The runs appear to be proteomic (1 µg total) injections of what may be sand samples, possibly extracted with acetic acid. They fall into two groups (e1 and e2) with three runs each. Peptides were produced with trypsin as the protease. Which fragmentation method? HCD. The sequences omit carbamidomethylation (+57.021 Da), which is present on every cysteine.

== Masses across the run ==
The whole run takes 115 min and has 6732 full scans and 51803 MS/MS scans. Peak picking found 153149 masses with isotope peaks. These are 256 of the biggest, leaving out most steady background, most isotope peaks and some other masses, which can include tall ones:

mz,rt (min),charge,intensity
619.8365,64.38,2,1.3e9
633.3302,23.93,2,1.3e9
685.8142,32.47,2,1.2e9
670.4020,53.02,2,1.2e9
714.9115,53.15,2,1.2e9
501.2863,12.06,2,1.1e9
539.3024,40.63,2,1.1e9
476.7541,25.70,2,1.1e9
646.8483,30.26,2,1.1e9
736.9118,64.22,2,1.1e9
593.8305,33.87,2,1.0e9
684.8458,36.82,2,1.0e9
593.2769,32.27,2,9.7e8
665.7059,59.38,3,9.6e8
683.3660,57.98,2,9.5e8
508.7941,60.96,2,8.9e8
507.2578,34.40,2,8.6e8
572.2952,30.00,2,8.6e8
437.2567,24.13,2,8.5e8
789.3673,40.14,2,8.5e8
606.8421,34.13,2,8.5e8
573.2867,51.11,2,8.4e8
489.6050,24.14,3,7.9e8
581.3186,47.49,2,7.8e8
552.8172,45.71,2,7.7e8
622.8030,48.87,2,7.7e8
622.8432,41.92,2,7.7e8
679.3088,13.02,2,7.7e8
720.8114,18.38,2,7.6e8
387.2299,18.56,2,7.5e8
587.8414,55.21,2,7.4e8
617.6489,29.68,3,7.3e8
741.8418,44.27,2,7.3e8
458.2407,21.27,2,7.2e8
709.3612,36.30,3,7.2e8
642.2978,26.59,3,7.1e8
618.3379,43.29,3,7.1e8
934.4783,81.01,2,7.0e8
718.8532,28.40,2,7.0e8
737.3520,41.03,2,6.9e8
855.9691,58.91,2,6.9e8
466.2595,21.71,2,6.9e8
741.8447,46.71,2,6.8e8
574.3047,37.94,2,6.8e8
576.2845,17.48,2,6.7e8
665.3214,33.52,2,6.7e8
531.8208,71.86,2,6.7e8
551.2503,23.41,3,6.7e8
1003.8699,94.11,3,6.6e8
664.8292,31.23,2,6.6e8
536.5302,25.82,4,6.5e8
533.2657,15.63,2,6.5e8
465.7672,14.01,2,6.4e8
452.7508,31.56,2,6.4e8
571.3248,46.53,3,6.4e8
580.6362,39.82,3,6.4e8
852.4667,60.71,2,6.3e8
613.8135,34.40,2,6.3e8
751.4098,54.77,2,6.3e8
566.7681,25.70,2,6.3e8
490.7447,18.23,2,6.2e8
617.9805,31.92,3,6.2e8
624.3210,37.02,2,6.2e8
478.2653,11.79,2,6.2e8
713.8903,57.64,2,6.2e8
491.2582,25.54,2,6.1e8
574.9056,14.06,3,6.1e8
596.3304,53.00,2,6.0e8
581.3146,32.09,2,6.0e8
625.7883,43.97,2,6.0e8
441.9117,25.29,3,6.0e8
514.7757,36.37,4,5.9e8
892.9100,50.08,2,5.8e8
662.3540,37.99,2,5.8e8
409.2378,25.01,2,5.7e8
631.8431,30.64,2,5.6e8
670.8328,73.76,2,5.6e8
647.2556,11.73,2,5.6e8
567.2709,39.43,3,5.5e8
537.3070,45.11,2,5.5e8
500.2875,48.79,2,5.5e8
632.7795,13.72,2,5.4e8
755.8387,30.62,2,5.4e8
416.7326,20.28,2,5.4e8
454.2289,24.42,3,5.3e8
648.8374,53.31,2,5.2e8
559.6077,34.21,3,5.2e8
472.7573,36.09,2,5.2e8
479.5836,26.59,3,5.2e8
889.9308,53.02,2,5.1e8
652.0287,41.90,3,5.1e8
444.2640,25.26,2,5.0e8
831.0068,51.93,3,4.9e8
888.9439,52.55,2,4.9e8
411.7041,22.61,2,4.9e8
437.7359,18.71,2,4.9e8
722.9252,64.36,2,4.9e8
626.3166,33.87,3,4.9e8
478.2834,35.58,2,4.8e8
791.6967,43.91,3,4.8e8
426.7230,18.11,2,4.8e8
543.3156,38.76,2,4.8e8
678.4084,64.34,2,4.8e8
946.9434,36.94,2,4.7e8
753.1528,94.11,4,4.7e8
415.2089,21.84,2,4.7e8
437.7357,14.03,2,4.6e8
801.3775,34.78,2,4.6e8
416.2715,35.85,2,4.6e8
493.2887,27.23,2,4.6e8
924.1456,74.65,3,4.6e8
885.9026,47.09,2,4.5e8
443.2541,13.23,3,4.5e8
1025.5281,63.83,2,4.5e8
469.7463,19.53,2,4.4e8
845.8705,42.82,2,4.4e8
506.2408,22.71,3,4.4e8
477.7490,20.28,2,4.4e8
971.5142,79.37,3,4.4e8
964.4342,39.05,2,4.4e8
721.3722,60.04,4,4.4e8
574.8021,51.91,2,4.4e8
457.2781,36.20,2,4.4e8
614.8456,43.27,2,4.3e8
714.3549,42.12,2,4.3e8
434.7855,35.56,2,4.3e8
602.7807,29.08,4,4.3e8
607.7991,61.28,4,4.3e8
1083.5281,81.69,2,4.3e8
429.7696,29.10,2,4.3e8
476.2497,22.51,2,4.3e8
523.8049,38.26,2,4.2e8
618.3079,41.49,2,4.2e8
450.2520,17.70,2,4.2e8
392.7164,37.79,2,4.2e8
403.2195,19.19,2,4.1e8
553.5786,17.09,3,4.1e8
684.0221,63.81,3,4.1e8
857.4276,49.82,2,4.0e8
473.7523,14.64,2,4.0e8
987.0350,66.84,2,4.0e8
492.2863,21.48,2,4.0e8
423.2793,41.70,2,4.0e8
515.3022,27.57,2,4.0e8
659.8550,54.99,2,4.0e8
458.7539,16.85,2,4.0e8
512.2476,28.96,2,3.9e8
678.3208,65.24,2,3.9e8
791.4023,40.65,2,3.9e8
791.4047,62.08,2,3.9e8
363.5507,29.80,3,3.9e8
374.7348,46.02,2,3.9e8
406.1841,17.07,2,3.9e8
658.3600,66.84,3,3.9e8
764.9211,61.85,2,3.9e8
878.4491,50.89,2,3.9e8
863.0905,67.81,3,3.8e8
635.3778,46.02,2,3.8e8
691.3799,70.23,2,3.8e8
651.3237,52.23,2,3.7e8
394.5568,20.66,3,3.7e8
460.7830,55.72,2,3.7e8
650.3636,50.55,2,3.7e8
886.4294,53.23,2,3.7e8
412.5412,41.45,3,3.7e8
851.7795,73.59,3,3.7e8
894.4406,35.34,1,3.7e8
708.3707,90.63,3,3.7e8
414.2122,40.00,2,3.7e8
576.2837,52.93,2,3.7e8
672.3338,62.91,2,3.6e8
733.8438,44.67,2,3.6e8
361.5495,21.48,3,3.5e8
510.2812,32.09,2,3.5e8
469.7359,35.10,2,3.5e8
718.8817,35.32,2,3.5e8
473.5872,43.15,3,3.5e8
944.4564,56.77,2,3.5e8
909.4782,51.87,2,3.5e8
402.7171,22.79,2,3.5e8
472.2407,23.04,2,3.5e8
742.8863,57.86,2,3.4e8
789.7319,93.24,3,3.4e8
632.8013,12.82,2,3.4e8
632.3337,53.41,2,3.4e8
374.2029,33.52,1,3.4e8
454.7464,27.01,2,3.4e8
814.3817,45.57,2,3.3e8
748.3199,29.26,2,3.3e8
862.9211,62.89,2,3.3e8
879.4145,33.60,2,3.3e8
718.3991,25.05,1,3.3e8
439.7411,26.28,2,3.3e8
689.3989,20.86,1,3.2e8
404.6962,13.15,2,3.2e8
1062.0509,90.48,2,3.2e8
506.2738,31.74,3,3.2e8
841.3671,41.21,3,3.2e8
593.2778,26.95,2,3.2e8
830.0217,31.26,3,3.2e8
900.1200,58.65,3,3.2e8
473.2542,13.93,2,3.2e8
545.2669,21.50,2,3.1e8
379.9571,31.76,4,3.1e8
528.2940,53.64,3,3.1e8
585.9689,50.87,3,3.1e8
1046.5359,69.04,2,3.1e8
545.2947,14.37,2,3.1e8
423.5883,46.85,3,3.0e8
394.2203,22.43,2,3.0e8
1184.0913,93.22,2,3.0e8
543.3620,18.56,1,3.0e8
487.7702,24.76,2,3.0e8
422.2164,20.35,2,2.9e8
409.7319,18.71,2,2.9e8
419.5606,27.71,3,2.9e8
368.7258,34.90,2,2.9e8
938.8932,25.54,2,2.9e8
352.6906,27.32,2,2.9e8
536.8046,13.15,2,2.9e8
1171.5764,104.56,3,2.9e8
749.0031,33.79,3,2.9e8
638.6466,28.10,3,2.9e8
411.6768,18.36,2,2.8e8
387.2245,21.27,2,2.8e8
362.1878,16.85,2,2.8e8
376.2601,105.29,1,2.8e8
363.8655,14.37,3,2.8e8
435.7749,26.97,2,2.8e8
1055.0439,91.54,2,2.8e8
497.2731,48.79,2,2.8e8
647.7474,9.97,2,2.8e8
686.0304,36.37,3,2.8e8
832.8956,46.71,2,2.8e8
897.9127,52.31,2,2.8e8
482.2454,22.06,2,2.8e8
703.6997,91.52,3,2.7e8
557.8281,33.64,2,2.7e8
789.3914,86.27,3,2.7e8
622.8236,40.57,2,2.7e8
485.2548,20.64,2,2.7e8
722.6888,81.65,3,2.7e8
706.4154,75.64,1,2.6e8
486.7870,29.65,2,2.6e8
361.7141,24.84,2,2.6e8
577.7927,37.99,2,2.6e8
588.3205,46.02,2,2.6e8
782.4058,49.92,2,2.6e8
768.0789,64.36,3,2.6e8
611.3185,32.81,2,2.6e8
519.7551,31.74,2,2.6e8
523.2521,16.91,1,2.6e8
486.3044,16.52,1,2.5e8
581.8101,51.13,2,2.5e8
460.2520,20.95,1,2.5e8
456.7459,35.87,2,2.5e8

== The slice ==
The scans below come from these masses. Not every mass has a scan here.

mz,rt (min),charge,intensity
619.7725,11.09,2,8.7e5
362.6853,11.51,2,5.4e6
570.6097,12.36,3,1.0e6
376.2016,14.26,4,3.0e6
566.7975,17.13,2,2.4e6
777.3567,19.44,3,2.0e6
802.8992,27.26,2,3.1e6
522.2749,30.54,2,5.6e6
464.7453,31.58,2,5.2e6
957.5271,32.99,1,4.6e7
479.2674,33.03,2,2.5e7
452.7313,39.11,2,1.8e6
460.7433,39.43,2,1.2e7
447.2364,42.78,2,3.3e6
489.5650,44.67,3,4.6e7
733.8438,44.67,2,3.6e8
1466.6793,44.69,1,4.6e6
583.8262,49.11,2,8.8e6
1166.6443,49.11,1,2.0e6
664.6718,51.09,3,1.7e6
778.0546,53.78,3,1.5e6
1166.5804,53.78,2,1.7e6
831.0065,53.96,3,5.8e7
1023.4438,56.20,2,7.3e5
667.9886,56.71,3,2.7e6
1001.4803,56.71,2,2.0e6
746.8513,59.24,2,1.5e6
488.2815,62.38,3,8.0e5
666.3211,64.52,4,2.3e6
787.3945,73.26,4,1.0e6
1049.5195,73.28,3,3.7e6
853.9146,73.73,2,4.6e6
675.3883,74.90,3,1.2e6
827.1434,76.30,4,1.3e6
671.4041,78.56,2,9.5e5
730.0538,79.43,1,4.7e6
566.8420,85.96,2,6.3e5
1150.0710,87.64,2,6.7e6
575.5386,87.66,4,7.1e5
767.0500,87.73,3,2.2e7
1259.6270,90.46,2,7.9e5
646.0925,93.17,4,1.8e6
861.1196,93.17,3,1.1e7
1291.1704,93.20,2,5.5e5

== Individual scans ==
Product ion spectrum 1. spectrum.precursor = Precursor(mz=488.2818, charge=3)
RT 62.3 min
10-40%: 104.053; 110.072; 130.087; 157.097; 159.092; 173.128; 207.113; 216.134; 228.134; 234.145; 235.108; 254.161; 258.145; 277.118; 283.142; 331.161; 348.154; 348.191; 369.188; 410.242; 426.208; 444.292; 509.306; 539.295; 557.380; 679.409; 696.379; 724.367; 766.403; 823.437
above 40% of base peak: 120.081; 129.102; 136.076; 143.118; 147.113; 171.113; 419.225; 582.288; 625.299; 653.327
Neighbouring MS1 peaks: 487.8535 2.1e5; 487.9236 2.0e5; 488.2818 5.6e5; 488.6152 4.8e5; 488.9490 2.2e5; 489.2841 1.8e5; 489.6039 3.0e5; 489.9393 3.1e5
Likeliest peptide: VGSILGLGLAYANSK
Certainty: 99%
Explained peaks:
* 653.33 = y6
* 136.08 = Y immonium
* 582.29 = y5
* 419.23 = y4
* 129.10 = a2
* 143.12 = internal LG-CO
* 147.11 = y1
* 171.11 = internal LG
* 207.11 = internal AY-CO
* 235.11 = internal AY
* 234.15 = y2
* 348.19 = y3
* 823.44 = y8
* 130.09 = y1-NH3
* 679.41 = b8-H2O
* 509.31 = b6-H2O
* 228.13 = internal GLG
* 216.13 = a3
* 258.15 = internal GSI
* 331.16 = y3-NH3
* 157.10 = b2
* 766.40 = y7

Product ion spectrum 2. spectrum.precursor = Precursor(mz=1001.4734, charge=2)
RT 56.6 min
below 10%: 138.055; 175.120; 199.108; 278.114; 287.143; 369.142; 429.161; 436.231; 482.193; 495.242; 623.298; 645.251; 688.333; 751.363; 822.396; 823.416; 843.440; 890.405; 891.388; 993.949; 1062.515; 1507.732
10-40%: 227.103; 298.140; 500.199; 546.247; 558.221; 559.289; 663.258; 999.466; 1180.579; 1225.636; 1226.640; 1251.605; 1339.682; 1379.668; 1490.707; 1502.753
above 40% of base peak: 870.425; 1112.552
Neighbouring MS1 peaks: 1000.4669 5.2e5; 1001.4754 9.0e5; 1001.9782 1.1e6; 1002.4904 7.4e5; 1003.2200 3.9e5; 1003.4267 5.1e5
Likeliest peptide: DSPEAYNILEPNLGGCPR
Certainty: 99%
Explained peaks:
* 870.43 = y8
* 1112.55 = y10
* 999.47 = y9
* 1339.68 = y12
* 1502.75 = y13
* 298.14 = internal PEA
* 227.10 = internal PE
* 500.20 = b5
* 1226.64 = y11 isotope
* 1225.64 = y11
* 546.25 = y5
* 663.26 = b6
* 429.16 = b4
* 175.12 = y1
* 482.19 = b5-H2O
* 199.11 = internal PE-CO
* 645.25 = b6-H2O
* 688.33 = internal PEAYNI
* 278.11 = internal YN

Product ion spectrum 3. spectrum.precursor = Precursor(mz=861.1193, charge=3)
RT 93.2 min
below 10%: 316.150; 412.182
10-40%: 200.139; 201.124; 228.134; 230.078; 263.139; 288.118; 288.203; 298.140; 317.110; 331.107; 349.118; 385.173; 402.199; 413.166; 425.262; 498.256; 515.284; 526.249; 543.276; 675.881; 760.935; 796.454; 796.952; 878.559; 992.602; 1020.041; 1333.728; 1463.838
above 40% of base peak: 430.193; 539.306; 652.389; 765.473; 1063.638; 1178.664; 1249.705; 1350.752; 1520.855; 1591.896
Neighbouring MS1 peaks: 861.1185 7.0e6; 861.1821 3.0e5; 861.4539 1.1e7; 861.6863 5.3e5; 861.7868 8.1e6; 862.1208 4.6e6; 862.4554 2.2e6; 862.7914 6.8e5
Likeliest peptide: LSDNISCTVAGITADANILINHLR
Certainty: 99%
Explained peaks:
* 1350.75 = y12
* 765.47 = y6
* 430.19 = b4
* 539.31 = y4
* 652.39 = y5
* 1520.86 = y14
* 1178.66 = y10
* 1249.71 = y11
* 1591.90 = y15
* 1063.64 = y9
* 992.60 = y8
* 878.56 = y7
* 515.28 = a5
* 317.11 = internal SDN
* 543.28 = b5
* 230.08 = internal DN
* 201.12 = b2
* 1020.04 = y19 2+
* 425.26 = y3
* 796.95 = y15 2+ isotope
* 796.45 = y15 2+
* 402.20 = a4
* 526.25 = b5-NH3
* 228.13 = internal NI
* 331.11 = internal SCT-H2O
* 1463.84 = y13
* 413.17 = b4-NH3
* 675.88 = y12 2+
* 298.14 = b3-H2O
* 349.12 = internal SCT
* 1333.73 = y12-NH3
* 200.14 = internal NI-CO
* 288.12 = internal TAD
* 760.94 = y14 2+
* 288.20 = y2
* 316.15 = b3
* 412.18 = b4-H2O

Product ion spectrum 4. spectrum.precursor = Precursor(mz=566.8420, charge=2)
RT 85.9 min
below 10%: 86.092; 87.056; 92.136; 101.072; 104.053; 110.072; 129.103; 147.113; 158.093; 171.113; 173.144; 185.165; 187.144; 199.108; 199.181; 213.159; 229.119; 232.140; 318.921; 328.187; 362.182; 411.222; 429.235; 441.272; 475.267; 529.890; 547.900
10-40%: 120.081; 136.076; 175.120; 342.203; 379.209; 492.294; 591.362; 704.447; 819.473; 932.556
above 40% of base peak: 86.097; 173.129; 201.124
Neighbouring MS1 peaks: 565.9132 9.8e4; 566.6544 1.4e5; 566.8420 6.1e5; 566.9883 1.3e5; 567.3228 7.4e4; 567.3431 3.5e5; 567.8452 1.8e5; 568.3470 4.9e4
Likeliest peptide: SLLDLVIFGR
Certainty: 99%
Explained peaks:
* 173.13 = a2
* 86.10 = L/I immonium
* 201.12 = b2
* 819.47 = y7
* 704.45 = y6
* 492.29 = y4
* 932.56 = y8
* 591.36 = y5
* 120.08 = F immonium
* 342.20 = internal LLD
* 379.21 = y3
* 175.12 = y1
* 229.12 = internal LD
* 429.24 = b4
* 232.14 = y2
* 411.22 = b4-H2O
* 328.19 = internal DLV
* 213.16 = internal LV
* 362.18 = y3-NH3
* 185.17 = internal LV-CO
* 158.09 = y1-NH3
* 441.27 = internal LDLV
* 475.27 = y4-NH3

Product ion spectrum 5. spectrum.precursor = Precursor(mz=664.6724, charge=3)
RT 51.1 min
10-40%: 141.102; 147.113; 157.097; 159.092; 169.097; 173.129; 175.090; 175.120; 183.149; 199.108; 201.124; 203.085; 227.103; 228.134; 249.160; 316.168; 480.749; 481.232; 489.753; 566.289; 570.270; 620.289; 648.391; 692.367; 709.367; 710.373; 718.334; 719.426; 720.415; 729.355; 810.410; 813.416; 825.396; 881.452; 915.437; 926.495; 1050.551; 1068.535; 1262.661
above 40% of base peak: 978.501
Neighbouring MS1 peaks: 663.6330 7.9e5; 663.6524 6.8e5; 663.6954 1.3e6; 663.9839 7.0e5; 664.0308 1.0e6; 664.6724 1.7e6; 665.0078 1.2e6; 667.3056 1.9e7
Likeliest peptide: LHDTVYWVPATTQFSAR
Certainty: 99%
Explained peaks:
* 978.50 = y9
* 810.41 = y7
* 159.09 = W immonium
* 489.75 = y9 2+
* 915.44 = b7
* 175.12 = y1
* 881.45 = y8
* 729.36 = b6
* 566.29 = b5
* 709.37 = y6
* 480.75 = y9-H2O 2+
* 481.23 = y9-NH3 2+
Likely co-fragmented peptide: AMILNLAPSASSNATTTVVK, 3+, precursor 663.70. Ions: y1 147.11, b2 203.09, b3 316.17, y6 648.39, y7 719.43, y13 1262.66

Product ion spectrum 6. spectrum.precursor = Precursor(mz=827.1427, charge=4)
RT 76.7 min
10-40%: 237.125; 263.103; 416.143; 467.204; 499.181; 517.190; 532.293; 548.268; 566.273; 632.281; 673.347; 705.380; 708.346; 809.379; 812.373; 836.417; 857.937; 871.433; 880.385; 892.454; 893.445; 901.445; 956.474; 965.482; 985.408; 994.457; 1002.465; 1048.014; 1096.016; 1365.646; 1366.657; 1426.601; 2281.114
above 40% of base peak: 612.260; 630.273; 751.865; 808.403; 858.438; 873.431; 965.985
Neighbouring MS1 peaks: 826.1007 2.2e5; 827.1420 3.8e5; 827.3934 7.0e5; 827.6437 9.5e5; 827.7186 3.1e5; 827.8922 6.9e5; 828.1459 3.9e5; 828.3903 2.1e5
Likeliest peptide: M[Oxidation]MHTIPEEPVLAHIVSQMENESNQHVAAF
Certainty: 50%
Other possibilities: MM[Oxidation]HTIPEEPVLAHIVSQMENESNQHVAAF, 40%
Explained peaks for the leading candidate:
* 630.27 = b5
* 612.26 = b5-H2O
* 965.99 = b17 2+ isotope
* 751.87 = b13 2+
* 858.44 = b15 2+ isotope
* 873.43 = y8
* 808.40 = b14 2+
* 956.47 = b17-H2O 2+
* 517.19 = b4
* 566.27 = b5-CH4SO
* 237.13 = y2
* 985.41 = b8
* 892.45 = b16-H2O 2+
* 965.48 = b17 2+
* 857.94 = b15 2+
* 416.14 = b3
* 901.45 = b16 2+
* 1366.66 = b12 isotope
* 1002.47 = y9
* 1365.65 = b12
* 499.18 = b4-H2O

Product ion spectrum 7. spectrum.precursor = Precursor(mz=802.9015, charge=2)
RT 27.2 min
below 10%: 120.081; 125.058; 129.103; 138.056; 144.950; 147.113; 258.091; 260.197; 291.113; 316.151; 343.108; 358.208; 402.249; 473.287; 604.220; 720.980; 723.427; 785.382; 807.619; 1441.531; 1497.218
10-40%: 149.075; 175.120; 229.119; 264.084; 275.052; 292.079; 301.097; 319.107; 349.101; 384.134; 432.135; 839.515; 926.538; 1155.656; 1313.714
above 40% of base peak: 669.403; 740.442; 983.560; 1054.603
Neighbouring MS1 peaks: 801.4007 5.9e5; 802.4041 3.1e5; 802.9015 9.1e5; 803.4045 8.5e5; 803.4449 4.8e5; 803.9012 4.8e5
Likeliest peptide: MCGTTAGSVAPVAQVR
Certainty: 99%
Explained peaks:
* 983.56 = y10
* 669.40 = y6
* 740.44 = y7
* 1054.60 = y11
* 1155.66 = y12
* 839.52 = y8
* 292.08 = b2
* 1313.71 = y14
* 926.54 = y9
* 301.10 = internal CGT-H2O
* 175.12 = y1
* 349.10 = b3
* 319.11 = internal CGT
* 432.14 = b4-H2O
* 264.08 = a2
* 723.43 = y7-NH3
* 604.22 = b6-H2O
* 473.29 = y4
* 402.25 = y3

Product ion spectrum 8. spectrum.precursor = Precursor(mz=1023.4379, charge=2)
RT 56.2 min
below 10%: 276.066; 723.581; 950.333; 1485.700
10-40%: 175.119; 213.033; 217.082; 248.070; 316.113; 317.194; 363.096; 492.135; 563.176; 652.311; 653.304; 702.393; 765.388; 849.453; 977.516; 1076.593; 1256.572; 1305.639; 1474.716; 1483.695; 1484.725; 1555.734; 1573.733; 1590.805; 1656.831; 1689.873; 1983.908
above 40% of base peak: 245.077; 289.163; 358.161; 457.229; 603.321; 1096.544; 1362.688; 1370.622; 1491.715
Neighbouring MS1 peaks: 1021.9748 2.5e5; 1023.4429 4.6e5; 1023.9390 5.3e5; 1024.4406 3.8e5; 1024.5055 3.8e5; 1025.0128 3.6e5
Likeliest peptide: SCDEALNCPSFITFDNR
Certainty: 99%
Explained peaks:
* 1096.54 = y9
* 289.16 = y2
* 1370.62 = y11
* 1256.57 = y10
* 652.31 = y5
* 1483.70 = y12
* 175.12 = y1
* 765.39 = y6
* 563.18 = b5
* 248.07 = b2
* 363.10 = b3
* 492.14 = b4
* 316.11 = internal DEA
* 950.33 = b8
Likely co-fragmented peptide: DEIVVEGNDVQFVSQAAAR, 2+, precursor 1024.01. Ions: b2 245.08, y3 317.19, b3 358.16, b4 457.23, y6 603.32, y7 702.39, y8 849.45, y9 977.52, y14 1491.72

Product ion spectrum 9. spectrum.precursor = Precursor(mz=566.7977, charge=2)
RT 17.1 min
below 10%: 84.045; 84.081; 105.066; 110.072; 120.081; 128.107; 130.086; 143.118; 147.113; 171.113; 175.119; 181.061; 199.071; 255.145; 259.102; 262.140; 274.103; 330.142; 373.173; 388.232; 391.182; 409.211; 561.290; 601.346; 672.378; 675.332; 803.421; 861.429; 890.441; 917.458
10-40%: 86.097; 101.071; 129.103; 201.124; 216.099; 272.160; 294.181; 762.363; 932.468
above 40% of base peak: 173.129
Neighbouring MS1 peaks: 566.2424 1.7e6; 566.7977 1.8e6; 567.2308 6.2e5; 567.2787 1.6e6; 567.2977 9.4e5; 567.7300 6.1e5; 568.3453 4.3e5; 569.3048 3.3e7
Likeliest peptide: TVAVSNGIEDK
Certainty: 99%
Explained peaks:
* 173.13 = a2
* 201.12 = b2
* 932.47 = y9
* 762.36 = y7
* 272.16 = b3
* 86.10 = L/I immonium
* 129.10 = y1-H2O
* 143.12 = internal VA-CO
* 861.43 = y8
* 147.11 = y1
* 84.08 = K-NH3 immonium
* 391.18 = y3
* 373.17 = y3-H2O
* 262.14 = y2
* 561.29 = y5
* 675.33 = y6
* 84.05 = E-H2O immonium
* 171.11 = internal VA
* 259.10 = internal SNG
* 130.09 = y1-NH3

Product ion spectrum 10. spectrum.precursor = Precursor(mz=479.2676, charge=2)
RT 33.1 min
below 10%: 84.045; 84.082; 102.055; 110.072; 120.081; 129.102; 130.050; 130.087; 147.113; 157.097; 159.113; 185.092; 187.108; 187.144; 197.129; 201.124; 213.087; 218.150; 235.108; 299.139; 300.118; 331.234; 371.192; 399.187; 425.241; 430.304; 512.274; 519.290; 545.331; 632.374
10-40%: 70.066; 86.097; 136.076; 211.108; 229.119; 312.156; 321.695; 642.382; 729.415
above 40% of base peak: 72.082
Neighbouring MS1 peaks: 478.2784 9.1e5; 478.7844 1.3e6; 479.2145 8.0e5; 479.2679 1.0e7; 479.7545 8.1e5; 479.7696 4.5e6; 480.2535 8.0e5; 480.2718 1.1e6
Likeliest peptide: [Acetyl]-SVSPDVIAK
Certainty: 99%
Explained peaks:
* 72.08 = V immonium
* 211.11 = b2-H2O
* 642.38 = y6
* 312.16 = internal PDV
* 321.70 = y6 2+
* 729.42 = y7
* 86.10 = L/I immonium
* 229.12 = b2
* 70.07 = P immonium
* 213.09 = internal PD
* 399.19 = internal VSPD
* 159.11 = internal VS-CO
* 218.15 = y2
* 331.23 = y3
* 187.11 = internal VS
* 147.11 = y1
* 129.10 = y1-H2O
* 300.12 = internal SPD
* 430.30 = y4
* 84.08 = K-NH3 immonium
* 102.06 = a1
* 130.09 = y1-NH3
* 425.24 = internal PDVI
* 545.33 = y5
* 201.12 = a2
* 185.09 = internal SP
* 157.10 = internal SP-CO
* 130.05 = b1

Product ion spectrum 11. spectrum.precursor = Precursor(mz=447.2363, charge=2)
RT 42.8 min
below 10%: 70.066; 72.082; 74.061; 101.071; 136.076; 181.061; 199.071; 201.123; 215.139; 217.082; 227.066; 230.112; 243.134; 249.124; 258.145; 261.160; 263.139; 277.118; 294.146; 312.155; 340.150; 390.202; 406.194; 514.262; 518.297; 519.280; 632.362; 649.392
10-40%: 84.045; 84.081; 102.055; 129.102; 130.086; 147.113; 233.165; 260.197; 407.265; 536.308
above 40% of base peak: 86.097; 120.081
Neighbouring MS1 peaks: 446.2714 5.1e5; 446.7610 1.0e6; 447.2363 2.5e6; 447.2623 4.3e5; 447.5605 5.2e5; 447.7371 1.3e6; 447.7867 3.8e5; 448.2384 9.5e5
Likeliest peptide: EDLEFLK
Certainty: 99%
Explained peaks:
* 86.10 = L/I immonium
* 120.08 = F immonium
* 147.11 = y1
* 102.06 = a1
* 84.05 = E-H2O immonium
* 130.09 = y1-NH3
* 233.17 = internal FL-CO
* 129.10 = y1-H2O
* 260.20 = y2
* 84.08 = K-NH3 immonium
* 407.27 = y3
* 536.31 = y4
* 243.13 = internal LE
* 518.30 = y4-H2O
* 261.16 = internal FL
* 632.36 = y5-NH3
* 519.28 = y4-NH3
* 227.07 = b2-H2O
* 277.12 = internal EF
* 649.39 = y5
* 340.15 = b3-H2O
* 249.12 = internal EF-CO
* 390.20 = internal LEF
* 215.14 = internal LE-CO
* 217.08 = a2

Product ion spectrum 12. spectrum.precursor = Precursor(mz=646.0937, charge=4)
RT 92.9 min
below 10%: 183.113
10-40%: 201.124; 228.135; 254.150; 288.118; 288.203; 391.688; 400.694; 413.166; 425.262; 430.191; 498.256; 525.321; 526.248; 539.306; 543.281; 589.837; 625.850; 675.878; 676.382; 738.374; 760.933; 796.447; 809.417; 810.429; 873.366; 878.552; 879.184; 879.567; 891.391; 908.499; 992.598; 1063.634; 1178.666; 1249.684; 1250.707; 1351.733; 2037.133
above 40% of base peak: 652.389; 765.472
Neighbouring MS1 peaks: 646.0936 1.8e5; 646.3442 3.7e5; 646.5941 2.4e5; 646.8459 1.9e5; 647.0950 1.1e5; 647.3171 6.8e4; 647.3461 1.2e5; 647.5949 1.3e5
The same neutral mass as scan 3, at another charge and at about the same time. Recurring here: that scan's y7, y8, y9, y10, y11, y12 2+, y14 2+ and y15 2+.
Likeliest peptide: LSDNISCTVAGITADANILINHLR
Certainty: 99%
Explained peaks:
* 765.47 = y6
* 652.39 = y5
* 543.28 = b5
* 1178.67 = y10
* 676.38 = y12 2+ isotope
* 539.31 = y4
* 992.60 = y8
* 1063.63 = y9
* 675.88 = y12 2+
* 1249.68 = y11
* 796.45 = y15 2+
* 430.19 = b4
* 760.93 = y14 2+
* 425.26 = y3
* 878.55 = y7
* 891.39 = b8
* 288.20 = y2
* 201.12 = b2
* 413.17 = b4-NH3
* 589.84 = y10 2+
* 873.37 = b8-H2O
* 228.14 = internal NI
* 288.12 = internal TAD
* 526.25 = b5-NH3
* 183.11 = b2-H2O

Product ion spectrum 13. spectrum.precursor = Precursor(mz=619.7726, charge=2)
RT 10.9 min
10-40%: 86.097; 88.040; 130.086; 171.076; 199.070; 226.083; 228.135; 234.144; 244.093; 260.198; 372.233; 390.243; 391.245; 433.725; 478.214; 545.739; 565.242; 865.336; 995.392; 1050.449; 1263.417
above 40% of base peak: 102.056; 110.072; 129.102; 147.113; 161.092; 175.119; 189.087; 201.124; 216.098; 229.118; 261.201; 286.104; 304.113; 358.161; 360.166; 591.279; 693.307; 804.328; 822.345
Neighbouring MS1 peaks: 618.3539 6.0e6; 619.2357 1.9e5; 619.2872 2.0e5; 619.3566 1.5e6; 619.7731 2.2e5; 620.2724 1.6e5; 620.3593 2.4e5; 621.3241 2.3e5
Likeliest peptide: TSDLEGASDESK
Certainty: 99%
Explained peaks:
* 304.11 = b3
* 693.31 = y7
* 216.10 = internal GAS
* 129.10 = y1-H2O
* 286.10 = b3-H2O
* 189.09 = b2
* 358.16 = internal DLE
* 822.35 = y8
* 229.12 = internal DL
* 147.11 = y1
* 201.12 = internal DL-CO
* 102.06 = E immonium
* 161.09 = a2
* 804.33 = y8-H2O
* 86.10 = L/I immonium
* 88.04 = D immonium
* 234.14 = y2
* 130.09 = y1-NH3
* 171.08 = b2-H2O
* 565.24 = y5
* 1050.45 = y10
* 478.21 = y4

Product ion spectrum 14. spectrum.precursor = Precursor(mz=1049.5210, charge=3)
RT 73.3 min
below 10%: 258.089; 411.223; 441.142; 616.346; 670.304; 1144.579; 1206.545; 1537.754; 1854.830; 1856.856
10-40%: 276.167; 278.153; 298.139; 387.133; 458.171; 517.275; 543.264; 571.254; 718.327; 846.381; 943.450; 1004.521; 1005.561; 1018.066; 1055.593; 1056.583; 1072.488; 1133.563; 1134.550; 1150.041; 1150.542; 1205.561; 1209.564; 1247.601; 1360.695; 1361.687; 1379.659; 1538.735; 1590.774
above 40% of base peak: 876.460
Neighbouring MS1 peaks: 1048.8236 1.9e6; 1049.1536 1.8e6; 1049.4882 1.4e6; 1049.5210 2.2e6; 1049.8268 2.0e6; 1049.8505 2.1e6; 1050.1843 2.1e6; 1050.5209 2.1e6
Likeliest peptide: VVTSNPTDLENISWTELNEQPYVNLDR
Certainty: 90%
Explained peaks:
* 876.46 = y7
* 1004.52 = y8
* 1247.60 = y10
* 517.28 = y4
* 1133.56 = y9
* 1361.69 = y11 isotope
* 1360.70 = y11
* 1590.77 = y13
* 1538.74 = b14-H2O
* 616.35 = y5
* 670.30 = internal PTDLEN
Likely co-fragmented peptide: CPEALFQPSFLGMESAGIHETSYNSIMK, 3+, precursor 1048.82. Ions: y2 278.15, b3 387.13, b4 458.17, b5 571.25, b6 718.33, b7 846.38, y10 1209.56, y12 1379.66

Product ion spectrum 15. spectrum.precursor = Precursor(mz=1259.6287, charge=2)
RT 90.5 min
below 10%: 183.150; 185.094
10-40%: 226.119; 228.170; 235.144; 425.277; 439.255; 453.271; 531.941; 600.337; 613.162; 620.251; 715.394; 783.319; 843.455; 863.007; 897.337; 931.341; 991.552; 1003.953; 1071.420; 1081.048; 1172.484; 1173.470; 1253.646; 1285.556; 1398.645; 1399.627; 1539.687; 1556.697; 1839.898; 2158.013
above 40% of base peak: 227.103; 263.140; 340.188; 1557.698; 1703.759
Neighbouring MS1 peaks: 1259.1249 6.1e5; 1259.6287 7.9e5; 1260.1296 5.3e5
Likeliest peptide: VYVPELIFGTLLTSSNYNDDEK via the M+1 peak
Certainty: 90%
Explained peaks:
* 340.19 = internal PEL
* 1703.76 = y15
* 263.14 = b2
* 1557.70 = y14 isotope
* 235.14 = a2
* 1172.48 = y10
* 1285.56 = y11
* 1071.42 = y9
* 453.27 = internal PELI
* 1556.70 = y14
* 1398.65 = y12
* 439.26 = internal VPEL
* 1539.69 = y14-NH3
* 783.32 = y6
* 600.34 = internal PELIF
* 620.25 = y5

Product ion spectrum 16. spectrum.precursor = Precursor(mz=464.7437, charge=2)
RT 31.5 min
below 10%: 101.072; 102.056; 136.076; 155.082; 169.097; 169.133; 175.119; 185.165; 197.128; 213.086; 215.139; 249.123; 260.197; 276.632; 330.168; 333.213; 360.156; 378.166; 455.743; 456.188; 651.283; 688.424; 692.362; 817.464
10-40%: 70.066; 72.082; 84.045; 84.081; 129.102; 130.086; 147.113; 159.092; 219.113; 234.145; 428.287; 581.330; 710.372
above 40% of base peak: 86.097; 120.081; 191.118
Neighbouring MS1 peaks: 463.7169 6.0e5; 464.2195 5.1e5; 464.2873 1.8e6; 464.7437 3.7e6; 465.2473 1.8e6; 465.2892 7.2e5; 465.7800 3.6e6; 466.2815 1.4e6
Likeliest peptide: AFETFVSK
Certainty: 99%
Explained peaks:
* 120.08 = F immonium
* 191.12 = a2
* 147.11 = y1
* 234.15 = y2
* 710.37 = y6
* 72.08 = V immonium
* 129.10 = y1-H2O
* 219.11 = b2
* 84.05 = E-H2O immonium
* 84.08 = K-NH3 immonium
* 130.09 = y1-NH3
* 581.33 = y5
* 360.16 = internal FET-H2O
* 249.12 = internal TF
* 333.21 = y3
* 102.06 = E immonium
* 378.17 = internal FET
* 692.36 = y6-H2O

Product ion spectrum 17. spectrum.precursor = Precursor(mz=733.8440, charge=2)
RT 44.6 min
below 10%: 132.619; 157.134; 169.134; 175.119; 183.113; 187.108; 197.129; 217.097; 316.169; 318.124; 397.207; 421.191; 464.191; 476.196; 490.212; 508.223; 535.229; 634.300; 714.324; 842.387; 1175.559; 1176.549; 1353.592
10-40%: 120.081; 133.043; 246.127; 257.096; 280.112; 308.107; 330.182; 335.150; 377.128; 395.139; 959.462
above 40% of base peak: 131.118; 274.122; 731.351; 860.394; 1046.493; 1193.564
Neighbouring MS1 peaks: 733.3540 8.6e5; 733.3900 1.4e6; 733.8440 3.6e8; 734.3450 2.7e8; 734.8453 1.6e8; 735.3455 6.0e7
Likeliest peptide: ICFSVEPVAECR
Certainty: 99%
Explained peaks:
* 731.35 = y6
* 1193.56 = y10
* 274.12 = b2
* 860.39 = y7
* 1046.49 = y9
* 120.08 = F immonium
* 959.46 = y8
* 335.15 = y2
* 280.11 = internal CF-CO
* 246.13 = a2
* 377.13 = internal CFS-H2O
* 133.04 = C(cam) immonium
* 308.11 = internal CF
* 395.14 = internal CFS
* 535.23 = y4
* 490.21 = b4-H2O
* 175.12 = y1
* 421.19 = b3
* 714.32 = y6-NH3
* 842.39 = y7-H2O
* 1353.59 = y11
* 464.19 = y3
* 169.13 = internal PV-CO
* 318.12 = y2-NH3
* 397.21 = internal EPVA
* 508.22 = b4
* 187.11 = internal SV
* 634.30 = y5
* 197.13 = internal PV
* 1175.56 = y10-H2O

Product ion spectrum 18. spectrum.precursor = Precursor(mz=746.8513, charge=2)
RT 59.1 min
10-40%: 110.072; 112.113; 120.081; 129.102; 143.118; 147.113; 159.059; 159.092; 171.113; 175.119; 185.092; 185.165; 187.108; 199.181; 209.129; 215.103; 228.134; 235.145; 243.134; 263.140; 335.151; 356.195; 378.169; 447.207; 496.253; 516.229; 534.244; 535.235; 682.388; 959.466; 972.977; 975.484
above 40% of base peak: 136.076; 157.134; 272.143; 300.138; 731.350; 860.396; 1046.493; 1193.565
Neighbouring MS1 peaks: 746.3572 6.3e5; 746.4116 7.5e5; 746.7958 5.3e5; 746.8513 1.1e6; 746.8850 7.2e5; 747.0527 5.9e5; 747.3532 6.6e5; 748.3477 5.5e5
Compared with scan 17, this peptide measures about 26.01 Da heavier. The peaks in common include that scan's y1, y2, y4, y6, y7, y8, y9 and y10. Moved by the same mass: that scan's b2 to 300.14, b3 to 447.21, b4 to 534.24.
Likeliest peptide: [Delta:H(2)C(2)]-ICFSVEPVAECR
Certainty: 90%
Explained peaks:
* 272.14 = a2
* 300.14 = b2
* 731.35 = y6
* 1193.57 = y10
* 1046.49 = y9
* 860.40 = y7
* 120.08 = F immonium
* 175.12 = y1
* 112.11 = a1
* 516.23 = b4-H2O
* 534.24 = b4
* 187.11 = internal SV
* 959.47 = y8
* 335.15 = y2
* 535.24 = y4
* 143.12 = internal VA-CO
* 447.21 = b3
* 171.11 = internal VA

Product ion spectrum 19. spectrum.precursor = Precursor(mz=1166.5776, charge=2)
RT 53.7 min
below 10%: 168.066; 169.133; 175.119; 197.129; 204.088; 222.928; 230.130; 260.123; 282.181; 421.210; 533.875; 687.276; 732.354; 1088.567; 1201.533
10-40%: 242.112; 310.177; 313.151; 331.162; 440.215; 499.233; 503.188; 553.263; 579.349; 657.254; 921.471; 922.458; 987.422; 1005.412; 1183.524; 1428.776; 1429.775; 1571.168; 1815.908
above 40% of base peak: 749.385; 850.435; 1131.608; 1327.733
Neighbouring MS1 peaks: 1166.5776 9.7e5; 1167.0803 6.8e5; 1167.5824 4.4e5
Likeliest peptide: TGTAWGSGDATPVPLATPVNEYK
Certainty: 99%
Explained peaks:
* 749.39 = y6
* 1131.61 = y10
* 1327.73 = y12
* 850.44 = y7
* 1815.91 = y18
* 313.15 = b4-H2O
* 440.22 = internal PVNE
* 921.47 = y8
* 331.16 = b4
* 553.26 = y4
* 579.35 = internal PVPLAT
* 1429.78 = y13 isotope
* 310.18 = y2
* 242.11 = b3-H2O
* 987.42 = b11-H2O
* 1428.78 = y13
* 499.23 = b5-H2O
* 732.35 = y6-NH3
* 421.21 = y3-H2O
* 282.18 = internal PLA
* 197.13 = internal PV
* 260.12 = b3
* 169.13 = internal PV-CO

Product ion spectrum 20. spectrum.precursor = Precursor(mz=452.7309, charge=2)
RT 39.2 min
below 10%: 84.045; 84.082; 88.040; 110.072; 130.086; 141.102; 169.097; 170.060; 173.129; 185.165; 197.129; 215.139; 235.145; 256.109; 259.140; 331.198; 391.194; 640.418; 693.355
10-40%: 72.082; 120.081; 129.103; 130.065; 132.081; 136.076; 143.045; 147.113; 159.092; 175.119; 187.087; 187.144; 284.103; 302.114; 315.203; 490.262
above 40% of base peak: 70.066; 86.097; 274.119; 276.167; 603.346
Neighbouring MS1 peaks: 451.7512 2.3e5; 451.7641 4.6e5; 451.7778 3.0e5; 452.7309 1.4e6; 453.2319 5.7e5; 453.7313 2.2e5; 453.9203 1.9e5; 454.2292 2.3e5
Likeliest peptide: DWIVDTR
Certainty: 99%
Explained peaks:
* 86.10 = L/I immonium
* 276.17 = y2
* 274.12 = a2
* 603.35 = y5
* 72.08 = V immonium
* 302.11 = b2
* 159.09 = W immonium
* 490.26 = y4
* 175.12 = y1
* 284.10 = b2-H2O
* 391.19 = y3
* 88.04 = a1
* 259.14 = y2-NH3

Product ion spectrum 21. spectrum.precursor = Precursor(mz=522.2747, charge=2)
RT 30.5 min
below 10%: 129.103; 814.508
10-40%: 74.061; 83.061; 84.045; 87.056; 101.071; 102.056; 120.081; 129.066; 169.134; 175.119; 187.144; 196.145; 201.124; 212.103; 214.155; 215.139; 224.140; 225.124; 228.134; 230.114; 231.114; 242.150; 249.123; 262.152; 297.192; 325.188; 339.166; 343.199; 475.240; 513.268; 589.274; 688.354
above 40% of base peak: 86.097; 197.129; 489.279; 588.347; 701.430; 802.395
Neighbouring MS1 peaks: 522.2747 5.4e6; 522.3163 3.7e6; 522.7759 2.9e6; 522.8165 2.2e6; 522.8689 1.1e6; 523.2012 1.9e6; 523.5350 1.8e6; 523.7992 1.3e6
Likeliest peptide: QLNVNWNR
Certainty: 99%
Explained peaks:
* 86.10 = L/I immonium
* 802.40 = y6
* 175.12 = y1
* 84.05 = Q-NH3 immonium
* 214.16 = a2
* 339.17 = b3-NH3
* 513.27 = prec-H2O 2+
* 101.07 = a1
* 688.35 = y5
* 87.06 = N immonium
* 224.14 = b2-H2O
* 225.12 = b2-NH3
* 475.24 = y3
* 242.15 = b2
Likely co-fragmented peptide: GATIIVGTVGR, 2+, precursor 522.32. Ions: b2 129.07, b3 230.11, b4 343.20, y5 489.28, y6 588.35, y7 701.43

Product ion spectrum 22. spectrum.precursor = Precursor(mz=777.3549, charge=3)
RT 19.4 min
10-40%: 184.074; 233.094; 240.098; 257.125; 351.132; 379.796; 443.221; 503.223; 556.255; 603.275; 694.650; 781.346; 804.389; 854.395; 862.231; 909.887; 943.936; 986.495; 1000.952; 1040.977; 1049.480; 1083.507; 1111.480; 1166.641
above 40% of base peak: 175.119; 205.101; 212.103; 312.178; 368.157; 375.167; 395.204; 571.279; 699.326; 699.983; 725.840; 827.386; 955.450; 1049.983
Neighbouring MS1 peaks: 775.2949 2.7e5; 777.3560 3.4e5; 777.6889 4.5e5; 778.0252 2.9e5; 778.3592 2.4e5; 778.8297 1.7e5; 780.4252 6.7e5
Likeliest peptide: TMPNYQQQQQQQQQQMHR
Certainty: 99%
Explained peaks:
* 205.10 = a2
* 175.12 = y1
* 1049.98 = y16 2+ isotope
* 955.45 = y7
* 375.17 = internal PNY
* 312.18 = y2
* 571.28 = y4
* 212.10 = internal PN
* 827.39 = y6
* 699.33 = y5
* 725.84 = y11-NH3 2+
* 503.22 = internal PNYQ
* 1000.95 = y15 2+
* 1083.51 = y8
* 443.22 = y3
* 1040.98 = y16-NH3 2+
* 1049.48 = y16 2+
* 257.13 = internal QQ
* 943.94 = y14 2+
* 233.09 = b2

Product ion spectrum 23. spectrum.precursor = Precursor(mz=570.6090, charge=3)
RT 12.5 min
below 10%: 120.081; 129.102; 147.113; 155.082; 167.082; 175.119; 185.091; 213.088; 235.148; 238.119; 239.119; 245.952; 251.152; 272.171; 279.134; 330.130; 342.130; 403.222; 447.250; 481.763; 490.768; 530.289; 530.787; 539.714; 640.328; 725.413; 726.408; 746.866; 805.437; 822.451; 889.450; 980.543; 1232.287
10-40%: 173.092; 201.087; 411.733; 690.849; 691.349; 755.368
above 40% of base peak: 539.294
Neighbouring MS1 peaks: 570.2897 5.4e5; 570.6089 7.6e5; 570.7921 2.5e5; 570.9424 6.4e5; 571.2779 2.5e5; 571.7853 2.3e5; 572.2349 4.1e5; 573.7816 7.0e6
Likeliest peptide: AEETSDPSAPPAERPR
Certainty: 99%
Explained peaks:
* 539.29 = y10 2+
* 411.73 = y7 2+
* 173.09 = a2
* 201.09 = b2
* 755.37 = y14 2+
* 691.35 = y13 2+ isotope
* 690.85 = y13 2+
* 805.44 = y7-NH3
* 490.77 = y9 2+
* 447.25 = y8 2+
* 822.45 = y7
* 640.33 = y12 2+
* 330.13 = b3
* 403.22 = y7-NH3 2+
* 213.09 = internal DP
* 175.12 = y1
* 272.17 = y2
* 530.79 = y10-NH3 2+
* 167.08 = internal PS-H2O
* 725.41 = y6
* 481.76 = y9-H2O 2+
* 746.87 = y14-NH3 2+
* 530.29 = y10-H2O 2+
* 185.09 = internal PS

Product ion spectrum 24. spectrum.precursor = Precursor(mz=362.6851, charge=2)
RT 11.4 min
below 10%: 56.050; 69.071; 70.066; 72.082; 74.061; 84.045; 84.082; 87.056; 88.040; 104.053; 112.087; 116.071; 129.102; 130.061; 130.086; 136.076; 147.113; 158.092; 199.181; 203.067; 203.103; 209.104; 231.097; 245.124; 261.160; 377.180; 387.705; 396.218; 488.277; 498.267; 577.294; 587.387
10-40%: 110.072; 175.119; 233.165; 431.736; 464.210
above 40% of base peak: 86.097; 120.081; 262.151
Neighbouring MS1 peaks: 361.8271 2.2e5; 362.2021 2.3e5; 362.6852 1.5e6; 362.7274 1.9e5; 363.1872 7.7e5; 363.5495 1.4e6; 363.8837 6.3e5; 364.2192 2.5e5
Likeliest peptide: none found

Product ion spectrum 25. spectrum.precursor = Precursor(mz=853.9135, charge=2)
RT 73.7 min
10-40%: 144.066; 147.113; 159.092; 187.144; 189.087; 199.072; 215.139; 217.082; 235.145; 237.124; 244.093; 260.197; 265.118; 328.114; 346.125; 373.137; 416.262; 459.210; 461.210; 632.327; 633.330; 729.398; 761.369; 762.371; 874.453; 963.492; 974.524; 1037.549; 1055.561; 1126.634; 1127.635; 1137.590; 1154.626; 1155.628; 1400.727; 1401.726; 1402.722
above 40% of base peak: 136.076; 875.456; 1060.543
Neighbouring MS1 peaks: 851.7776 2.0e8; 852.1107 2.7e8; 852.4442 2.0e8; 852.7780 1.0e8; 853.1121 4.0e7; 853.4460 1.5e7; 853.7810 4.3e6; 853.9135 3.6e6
Likeliest peptide: TLMDWPGVEFDLQR
Certainty: 80%
Explained peaks:
* 1060.54 = y9
* 187.14 = a2
* 215.14 = b2
* 461.21 = b4
* 416.26 = y3
* 963.49 = y8
* 159.09 = W immonium

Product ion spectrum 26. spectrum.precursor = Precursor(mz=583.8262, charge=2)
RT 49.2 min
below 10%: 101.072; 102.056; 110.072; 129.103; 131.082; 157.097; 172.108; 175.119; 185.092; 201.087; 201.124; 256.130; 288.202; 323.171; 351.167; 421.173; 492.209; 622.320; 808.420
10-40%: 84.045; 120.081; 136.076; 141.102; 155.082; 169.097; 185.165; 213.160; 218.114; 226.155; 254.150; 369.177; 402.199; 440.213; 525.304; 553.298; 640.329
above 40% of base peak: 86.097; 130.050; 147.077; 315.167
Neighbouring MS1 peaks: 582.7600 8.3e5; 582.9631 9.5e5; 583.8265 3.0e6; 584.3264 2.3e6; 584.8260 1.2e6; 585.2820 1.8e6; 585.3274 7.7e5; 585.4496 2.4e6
Likeliest peptide: VLPGVDALSPAQ
Certainty: 90%
Explained peaks:
* 147.08 = y1
* 315.17 = y3
* 130.05 = y1-NH3
* 86.10 = L/I immonium
* 369.18 = internal PGVD
* 218.11 = y2
* 185.17 = a2
* 84.05 = Q-NH3 immonium
* 402.20 = y4
* 169.10 = internal PA
* 254.15 = internal PGV
* 440.21 = internal PGVDA
* 553.30 = internal PGVDAL
* 155.08 = internal PG
* 141.10 = internal PA-CO
* 213.16 = b2
* 101.07 = Q immonium
* 185.09 = internal SP
* 256.13 = internal SPA
* 201.12 = internal LS
* 201.09 = y2-NH3
* 157.10 = internal GV
* 129.10 = internal GV-CO

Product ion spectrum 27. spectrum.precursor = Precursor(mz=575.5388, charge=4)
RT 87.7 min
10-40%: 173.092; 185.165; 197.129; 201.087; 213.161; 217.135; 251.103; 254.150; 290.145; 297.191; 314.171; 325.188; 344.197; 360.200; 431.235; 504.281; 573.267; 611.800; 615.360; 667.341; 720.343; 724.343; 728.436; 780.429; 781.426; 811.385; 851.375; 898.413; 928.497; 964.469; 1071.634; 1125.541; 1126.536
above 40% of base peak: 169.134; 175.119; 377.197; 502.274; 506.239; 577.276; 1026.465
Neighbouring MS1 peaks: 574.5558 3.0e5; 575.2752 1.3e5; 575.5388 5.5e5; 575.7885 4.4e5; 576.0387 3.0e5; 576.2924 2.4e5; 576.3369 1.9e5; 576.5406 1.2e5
Likeliest peptide: LAMQEFMILPVGASSFAEAMR
Certainty: 99%
Explained peaks:
* 1026.47 = y10
* 577.28 = y5
* 169.13 = internal PV-CO
* 506.24 = y4
* 377.20 = y3
* 175.12 = y1
* 254.15 = internal PVG
* 611.80 = y12 2+
* 851.38 = b7
* 720.34 = b6
* 898.41 = y8
* 1126.54 = y11 isotope
* 197.13 = internal PV
* 811.39 = y7
* 724.34 = y6
* 964.47 = b8
* 325.19 = internal PVGA
* 1125.54 = y11
* 573.27 = b5
Likely co-fragmented peptide: AELVLEPFVLLAAANR, 3+, precursor 576.00. Ions: b2 201.09, b3 314.17, y3 360.20, y4 431.24, y5 502.27, y6 615.36, y10 1071.63

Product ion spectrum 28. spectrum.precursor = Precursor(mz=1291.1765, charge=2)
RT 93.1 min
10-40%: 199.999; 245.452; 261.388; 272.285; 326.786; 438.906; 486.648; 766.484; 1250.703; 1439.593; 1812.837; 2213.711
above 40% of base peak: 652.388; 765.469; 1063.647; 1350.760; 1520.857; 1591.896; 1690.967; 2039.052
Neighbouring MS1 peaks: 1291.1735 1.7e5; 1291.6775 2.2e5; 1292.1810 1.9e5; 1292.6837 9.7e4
The same neutral mass as scan 3, at another charge and at about the same time. Recurring here: that scan's y5, y6, y9, y12, y14 and y15.
Likeliest peptide: LSDNISCTVAGITADANILINHLR
Certainty: 90%
Explained peaks:
* 1591.90 = y15
* 1350.76 = y12
* 1520.86 = y14
* 1063.65 = y9
* 1690.97 = y16
* 765.47 = y6
* 2039.05 = y19
* 652.39 = y5

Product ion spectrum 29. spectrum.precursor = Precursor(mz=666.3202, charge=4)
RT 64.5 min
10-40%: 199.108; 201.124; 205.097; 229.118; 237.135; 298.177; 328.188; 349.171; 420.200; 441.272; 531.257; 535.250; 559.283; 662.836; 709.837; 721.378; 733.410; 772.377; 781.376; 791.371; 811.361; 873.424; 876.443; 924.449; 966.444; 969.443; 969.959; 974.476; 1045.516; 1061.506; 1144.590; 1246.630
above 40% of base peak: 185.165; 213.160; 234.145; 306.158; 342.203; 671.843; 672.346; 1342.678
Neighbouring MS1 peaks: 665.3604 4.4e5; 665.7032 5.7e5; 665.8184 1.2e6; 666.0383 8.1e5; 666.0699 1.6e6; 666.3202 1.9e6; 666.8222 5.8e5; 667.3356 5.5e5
Likeliest peptide: GFNPAHVGEGLYGNSVHIFEWDSK via the M+2 peak
Certainty: 95%
Explained peaks:
* 234.15 = y2
* 306.16 = internal PAH
* 811.36 = y6
* 1061.51 = y8
* 791.37 = y13 2+
* 924.45 = y7
* 205.10 = b2
* 709.84 = y12 2+
* 535.25 = y4
* 966.44 = b10
* 531.26 = y8 2+
* 781.38 = y21 3+
* 349.17 = y3
* 420.20 = internal NPAH

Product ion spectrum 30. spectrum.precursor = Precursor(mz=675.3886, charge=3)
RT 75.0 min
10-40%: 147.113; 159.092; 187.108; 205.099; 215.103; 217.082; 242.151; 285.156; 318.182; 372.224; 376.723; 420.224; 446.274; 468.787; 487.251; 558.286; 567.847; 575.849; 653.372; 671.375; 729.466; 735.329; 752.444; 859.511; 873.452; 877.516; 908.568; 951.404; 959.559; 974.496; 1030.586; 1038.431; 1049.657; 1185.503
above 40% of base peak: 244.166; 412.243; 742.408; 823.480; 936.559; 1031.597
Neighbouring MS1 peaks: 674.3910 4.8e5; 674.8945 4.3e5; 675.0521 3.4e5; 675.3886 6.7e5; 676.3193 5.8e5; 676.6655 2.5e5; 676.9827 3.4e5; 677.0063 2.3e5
Likeliest peptide: QTRPVAVALLTMALADGAPK via the M+1 peak
Certainty: 99%
Explained peaks:
* 823.48 = b8
* 244.17 = y2
* 936.56 = b9
* 742.41 = y8
* 412.24 = b8 2+
* 752.44 = b7
* 974.50 = y10
* 558.29 = y6
* 147.11 = y1
* 372.22 = y4
* 908.57 = a9
* 873.45 = y9
* 318.18 = b6-H2O 2+
* 575.85 = b11 2+
* 671.38 = y7
* 487.25 = y5
* 653.37 = b6
* 376.72 = b7 2+
* 242.15 = internal AVA
* 468.79 = b9 2+
* 1049.66 = b10

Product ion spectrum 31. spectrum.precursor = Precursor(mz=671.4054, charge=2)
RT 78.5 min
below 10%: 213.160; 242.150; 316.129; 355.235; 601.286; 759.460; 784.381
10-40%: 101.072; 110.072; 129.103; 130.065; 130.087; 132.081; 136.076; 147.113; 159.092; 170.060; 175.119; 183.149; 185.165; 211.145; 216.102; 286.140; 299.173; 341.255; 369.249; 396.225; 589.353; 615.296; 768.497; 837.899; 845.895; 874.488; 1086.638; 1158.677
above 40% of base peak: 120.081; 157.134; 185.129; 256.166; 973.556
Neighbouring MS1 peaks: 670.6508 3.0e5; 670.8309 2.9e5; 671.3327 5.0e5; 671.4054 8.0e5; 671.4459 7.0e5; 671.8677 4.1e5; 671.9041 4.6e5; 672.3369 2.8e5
Likeliest peptide: LAAIVDAVTDLIK
Certainty: 99%
Explained peaks:
* 185.13 = b2
* 256.17 = b3
* 157.13 = a2
* 973.56 = y9
* 874.49 = y8
* 147.11 = y1
* 341.26 = a4
* 129.10 = y1-H2O
* 130.09 = y1-NH3
* 286.14 = internal VDA
* 185.17 = internal IV-CO
* 1086.64 = y10
* 589.35 = y5
* 369.25 = b4
* 759.46 = y7
* 355.24 = internal AAIV
* 213.16 = internal IV

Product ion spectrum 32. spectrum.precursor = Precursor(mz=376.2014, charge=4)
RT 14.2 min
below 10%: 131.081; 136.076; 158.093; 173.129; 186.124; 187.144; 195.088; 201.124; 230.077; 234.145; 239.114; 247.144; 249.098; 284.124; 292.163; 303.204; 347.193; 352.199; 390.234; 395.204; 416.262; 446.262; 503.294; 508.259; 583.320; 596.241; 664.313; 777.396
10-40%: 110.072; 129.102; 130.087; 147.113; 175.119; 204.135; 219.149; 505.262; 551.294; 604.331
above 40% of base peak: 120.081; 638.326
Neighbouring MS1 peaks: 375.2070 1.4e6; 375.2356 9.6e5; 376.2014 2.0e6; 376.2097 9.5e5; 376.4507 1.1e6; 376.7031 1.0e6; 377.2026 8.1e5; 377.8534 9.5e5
Likeliest peptide: IDNAHGTPIHVAEK
Certainty: 90%
Explained peaks:
* 110.07 = H immonium
* 129.10 = y1-H2O
* 147.11 = y1
* 130.09 = y1-NH3
* 201.12 = a2
* 446.26 = y4
* 292.16 = y5 2+
* 347.19 = y3
* 583.32 = y5

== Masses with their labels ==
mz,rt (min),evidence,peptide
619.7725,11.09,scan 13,TSDLEGASDESK
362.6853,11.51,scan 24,unassigned
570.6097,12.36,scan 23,AEETSDPSAPPAERPR
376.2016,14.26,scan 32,IDNAHGTPIHVAEK
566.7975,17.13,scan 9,TVAVSNGIEDK
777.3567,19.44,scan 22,TMPNYQQQQQQQQQQMHR
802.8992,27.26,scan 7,MCGTTAGSVAPVAQVR
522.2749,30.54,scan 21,QLNVNWNR
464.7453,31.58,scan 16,AFETFVSK
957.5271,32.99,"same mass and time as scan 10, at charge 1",[Acetyl]-SVSPDVIAK
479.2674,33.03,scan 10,[Acetyl]-SVSPDVIAK
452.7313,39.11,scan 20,DWIVDTR
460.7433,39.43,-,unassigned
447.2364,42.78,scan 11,EDLEFLK
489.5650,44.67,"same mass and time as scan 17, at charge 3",ICFSVEPVAECR
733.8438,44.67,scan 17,ICFSVEPVAECR
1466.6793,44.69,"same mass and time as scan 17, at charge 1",ICFSVEPVAECR
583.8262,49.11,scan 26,VLPGVDALSPAQ
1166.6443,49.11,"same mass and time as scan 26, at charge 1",VLPGVDALSPAQ
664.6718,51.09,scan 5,LHDTVYWVPATTQFSAR
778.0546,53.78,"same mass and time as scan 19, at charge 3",TGTAWGSGDATPVPLATPVNEYK
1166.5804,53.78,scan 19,TGTAWGSGDATPVPLATPVNEYK
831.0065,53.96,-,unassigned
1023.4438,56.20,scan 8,SCDEALNCPSFITFDNR
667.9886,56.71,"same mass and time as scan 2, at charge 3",DSPEAYNILEPNLGGCPR
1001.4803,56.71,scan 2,DSPEAYNILEPNLGGCPR
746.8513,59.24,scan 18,[Delta:H(2)C(2)]-ICFSVEPVAECR
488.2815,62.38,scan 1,VGSILGLGLAYANSK
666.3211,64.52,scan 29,GFNPAHVGEGLYGNSVHIFEWDSK via the M+2 peak
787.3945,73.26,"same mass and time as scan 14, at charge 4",VVTSNPTDLENISWTELNEQPYVNLDR
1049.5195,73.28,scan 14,VVTSNPTDLENISWTELNEQPYVNLDR
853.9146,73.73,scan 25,TLMDWPGVEFDLQR (uncertain)
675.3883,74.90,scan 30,QTRPVAVALLTMALADGAPK via the M+1 peak
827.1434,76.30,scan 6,M[Oxidation]MHTIPEEPVLAHIVSQMENESNQHVAAF (site uncertain)
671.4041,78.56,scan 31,LAAIVDAVTDLIK
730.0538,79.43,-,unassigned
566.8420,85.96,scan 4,SLLDLVIFGR
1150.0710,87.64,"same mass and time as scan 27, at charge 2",LAMQEFMILPVGASSFAEAMR
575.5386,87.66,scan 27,LAMQEFMILPVGASSFAEAMR
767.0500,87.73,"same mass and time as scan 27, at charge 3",LAMQEFMILPVGASSFAEAMR
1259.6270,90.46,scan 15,VYVPELIFGTLLTSSNYNDDEK via the M+1 peak
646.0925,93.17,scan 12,LSDNISCTVAGITADANILINHLR
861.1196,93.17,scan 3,LSDNISCTVAGITADANILINHLR
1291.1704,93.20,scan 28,LSDNISCTVAGITADANILINHLR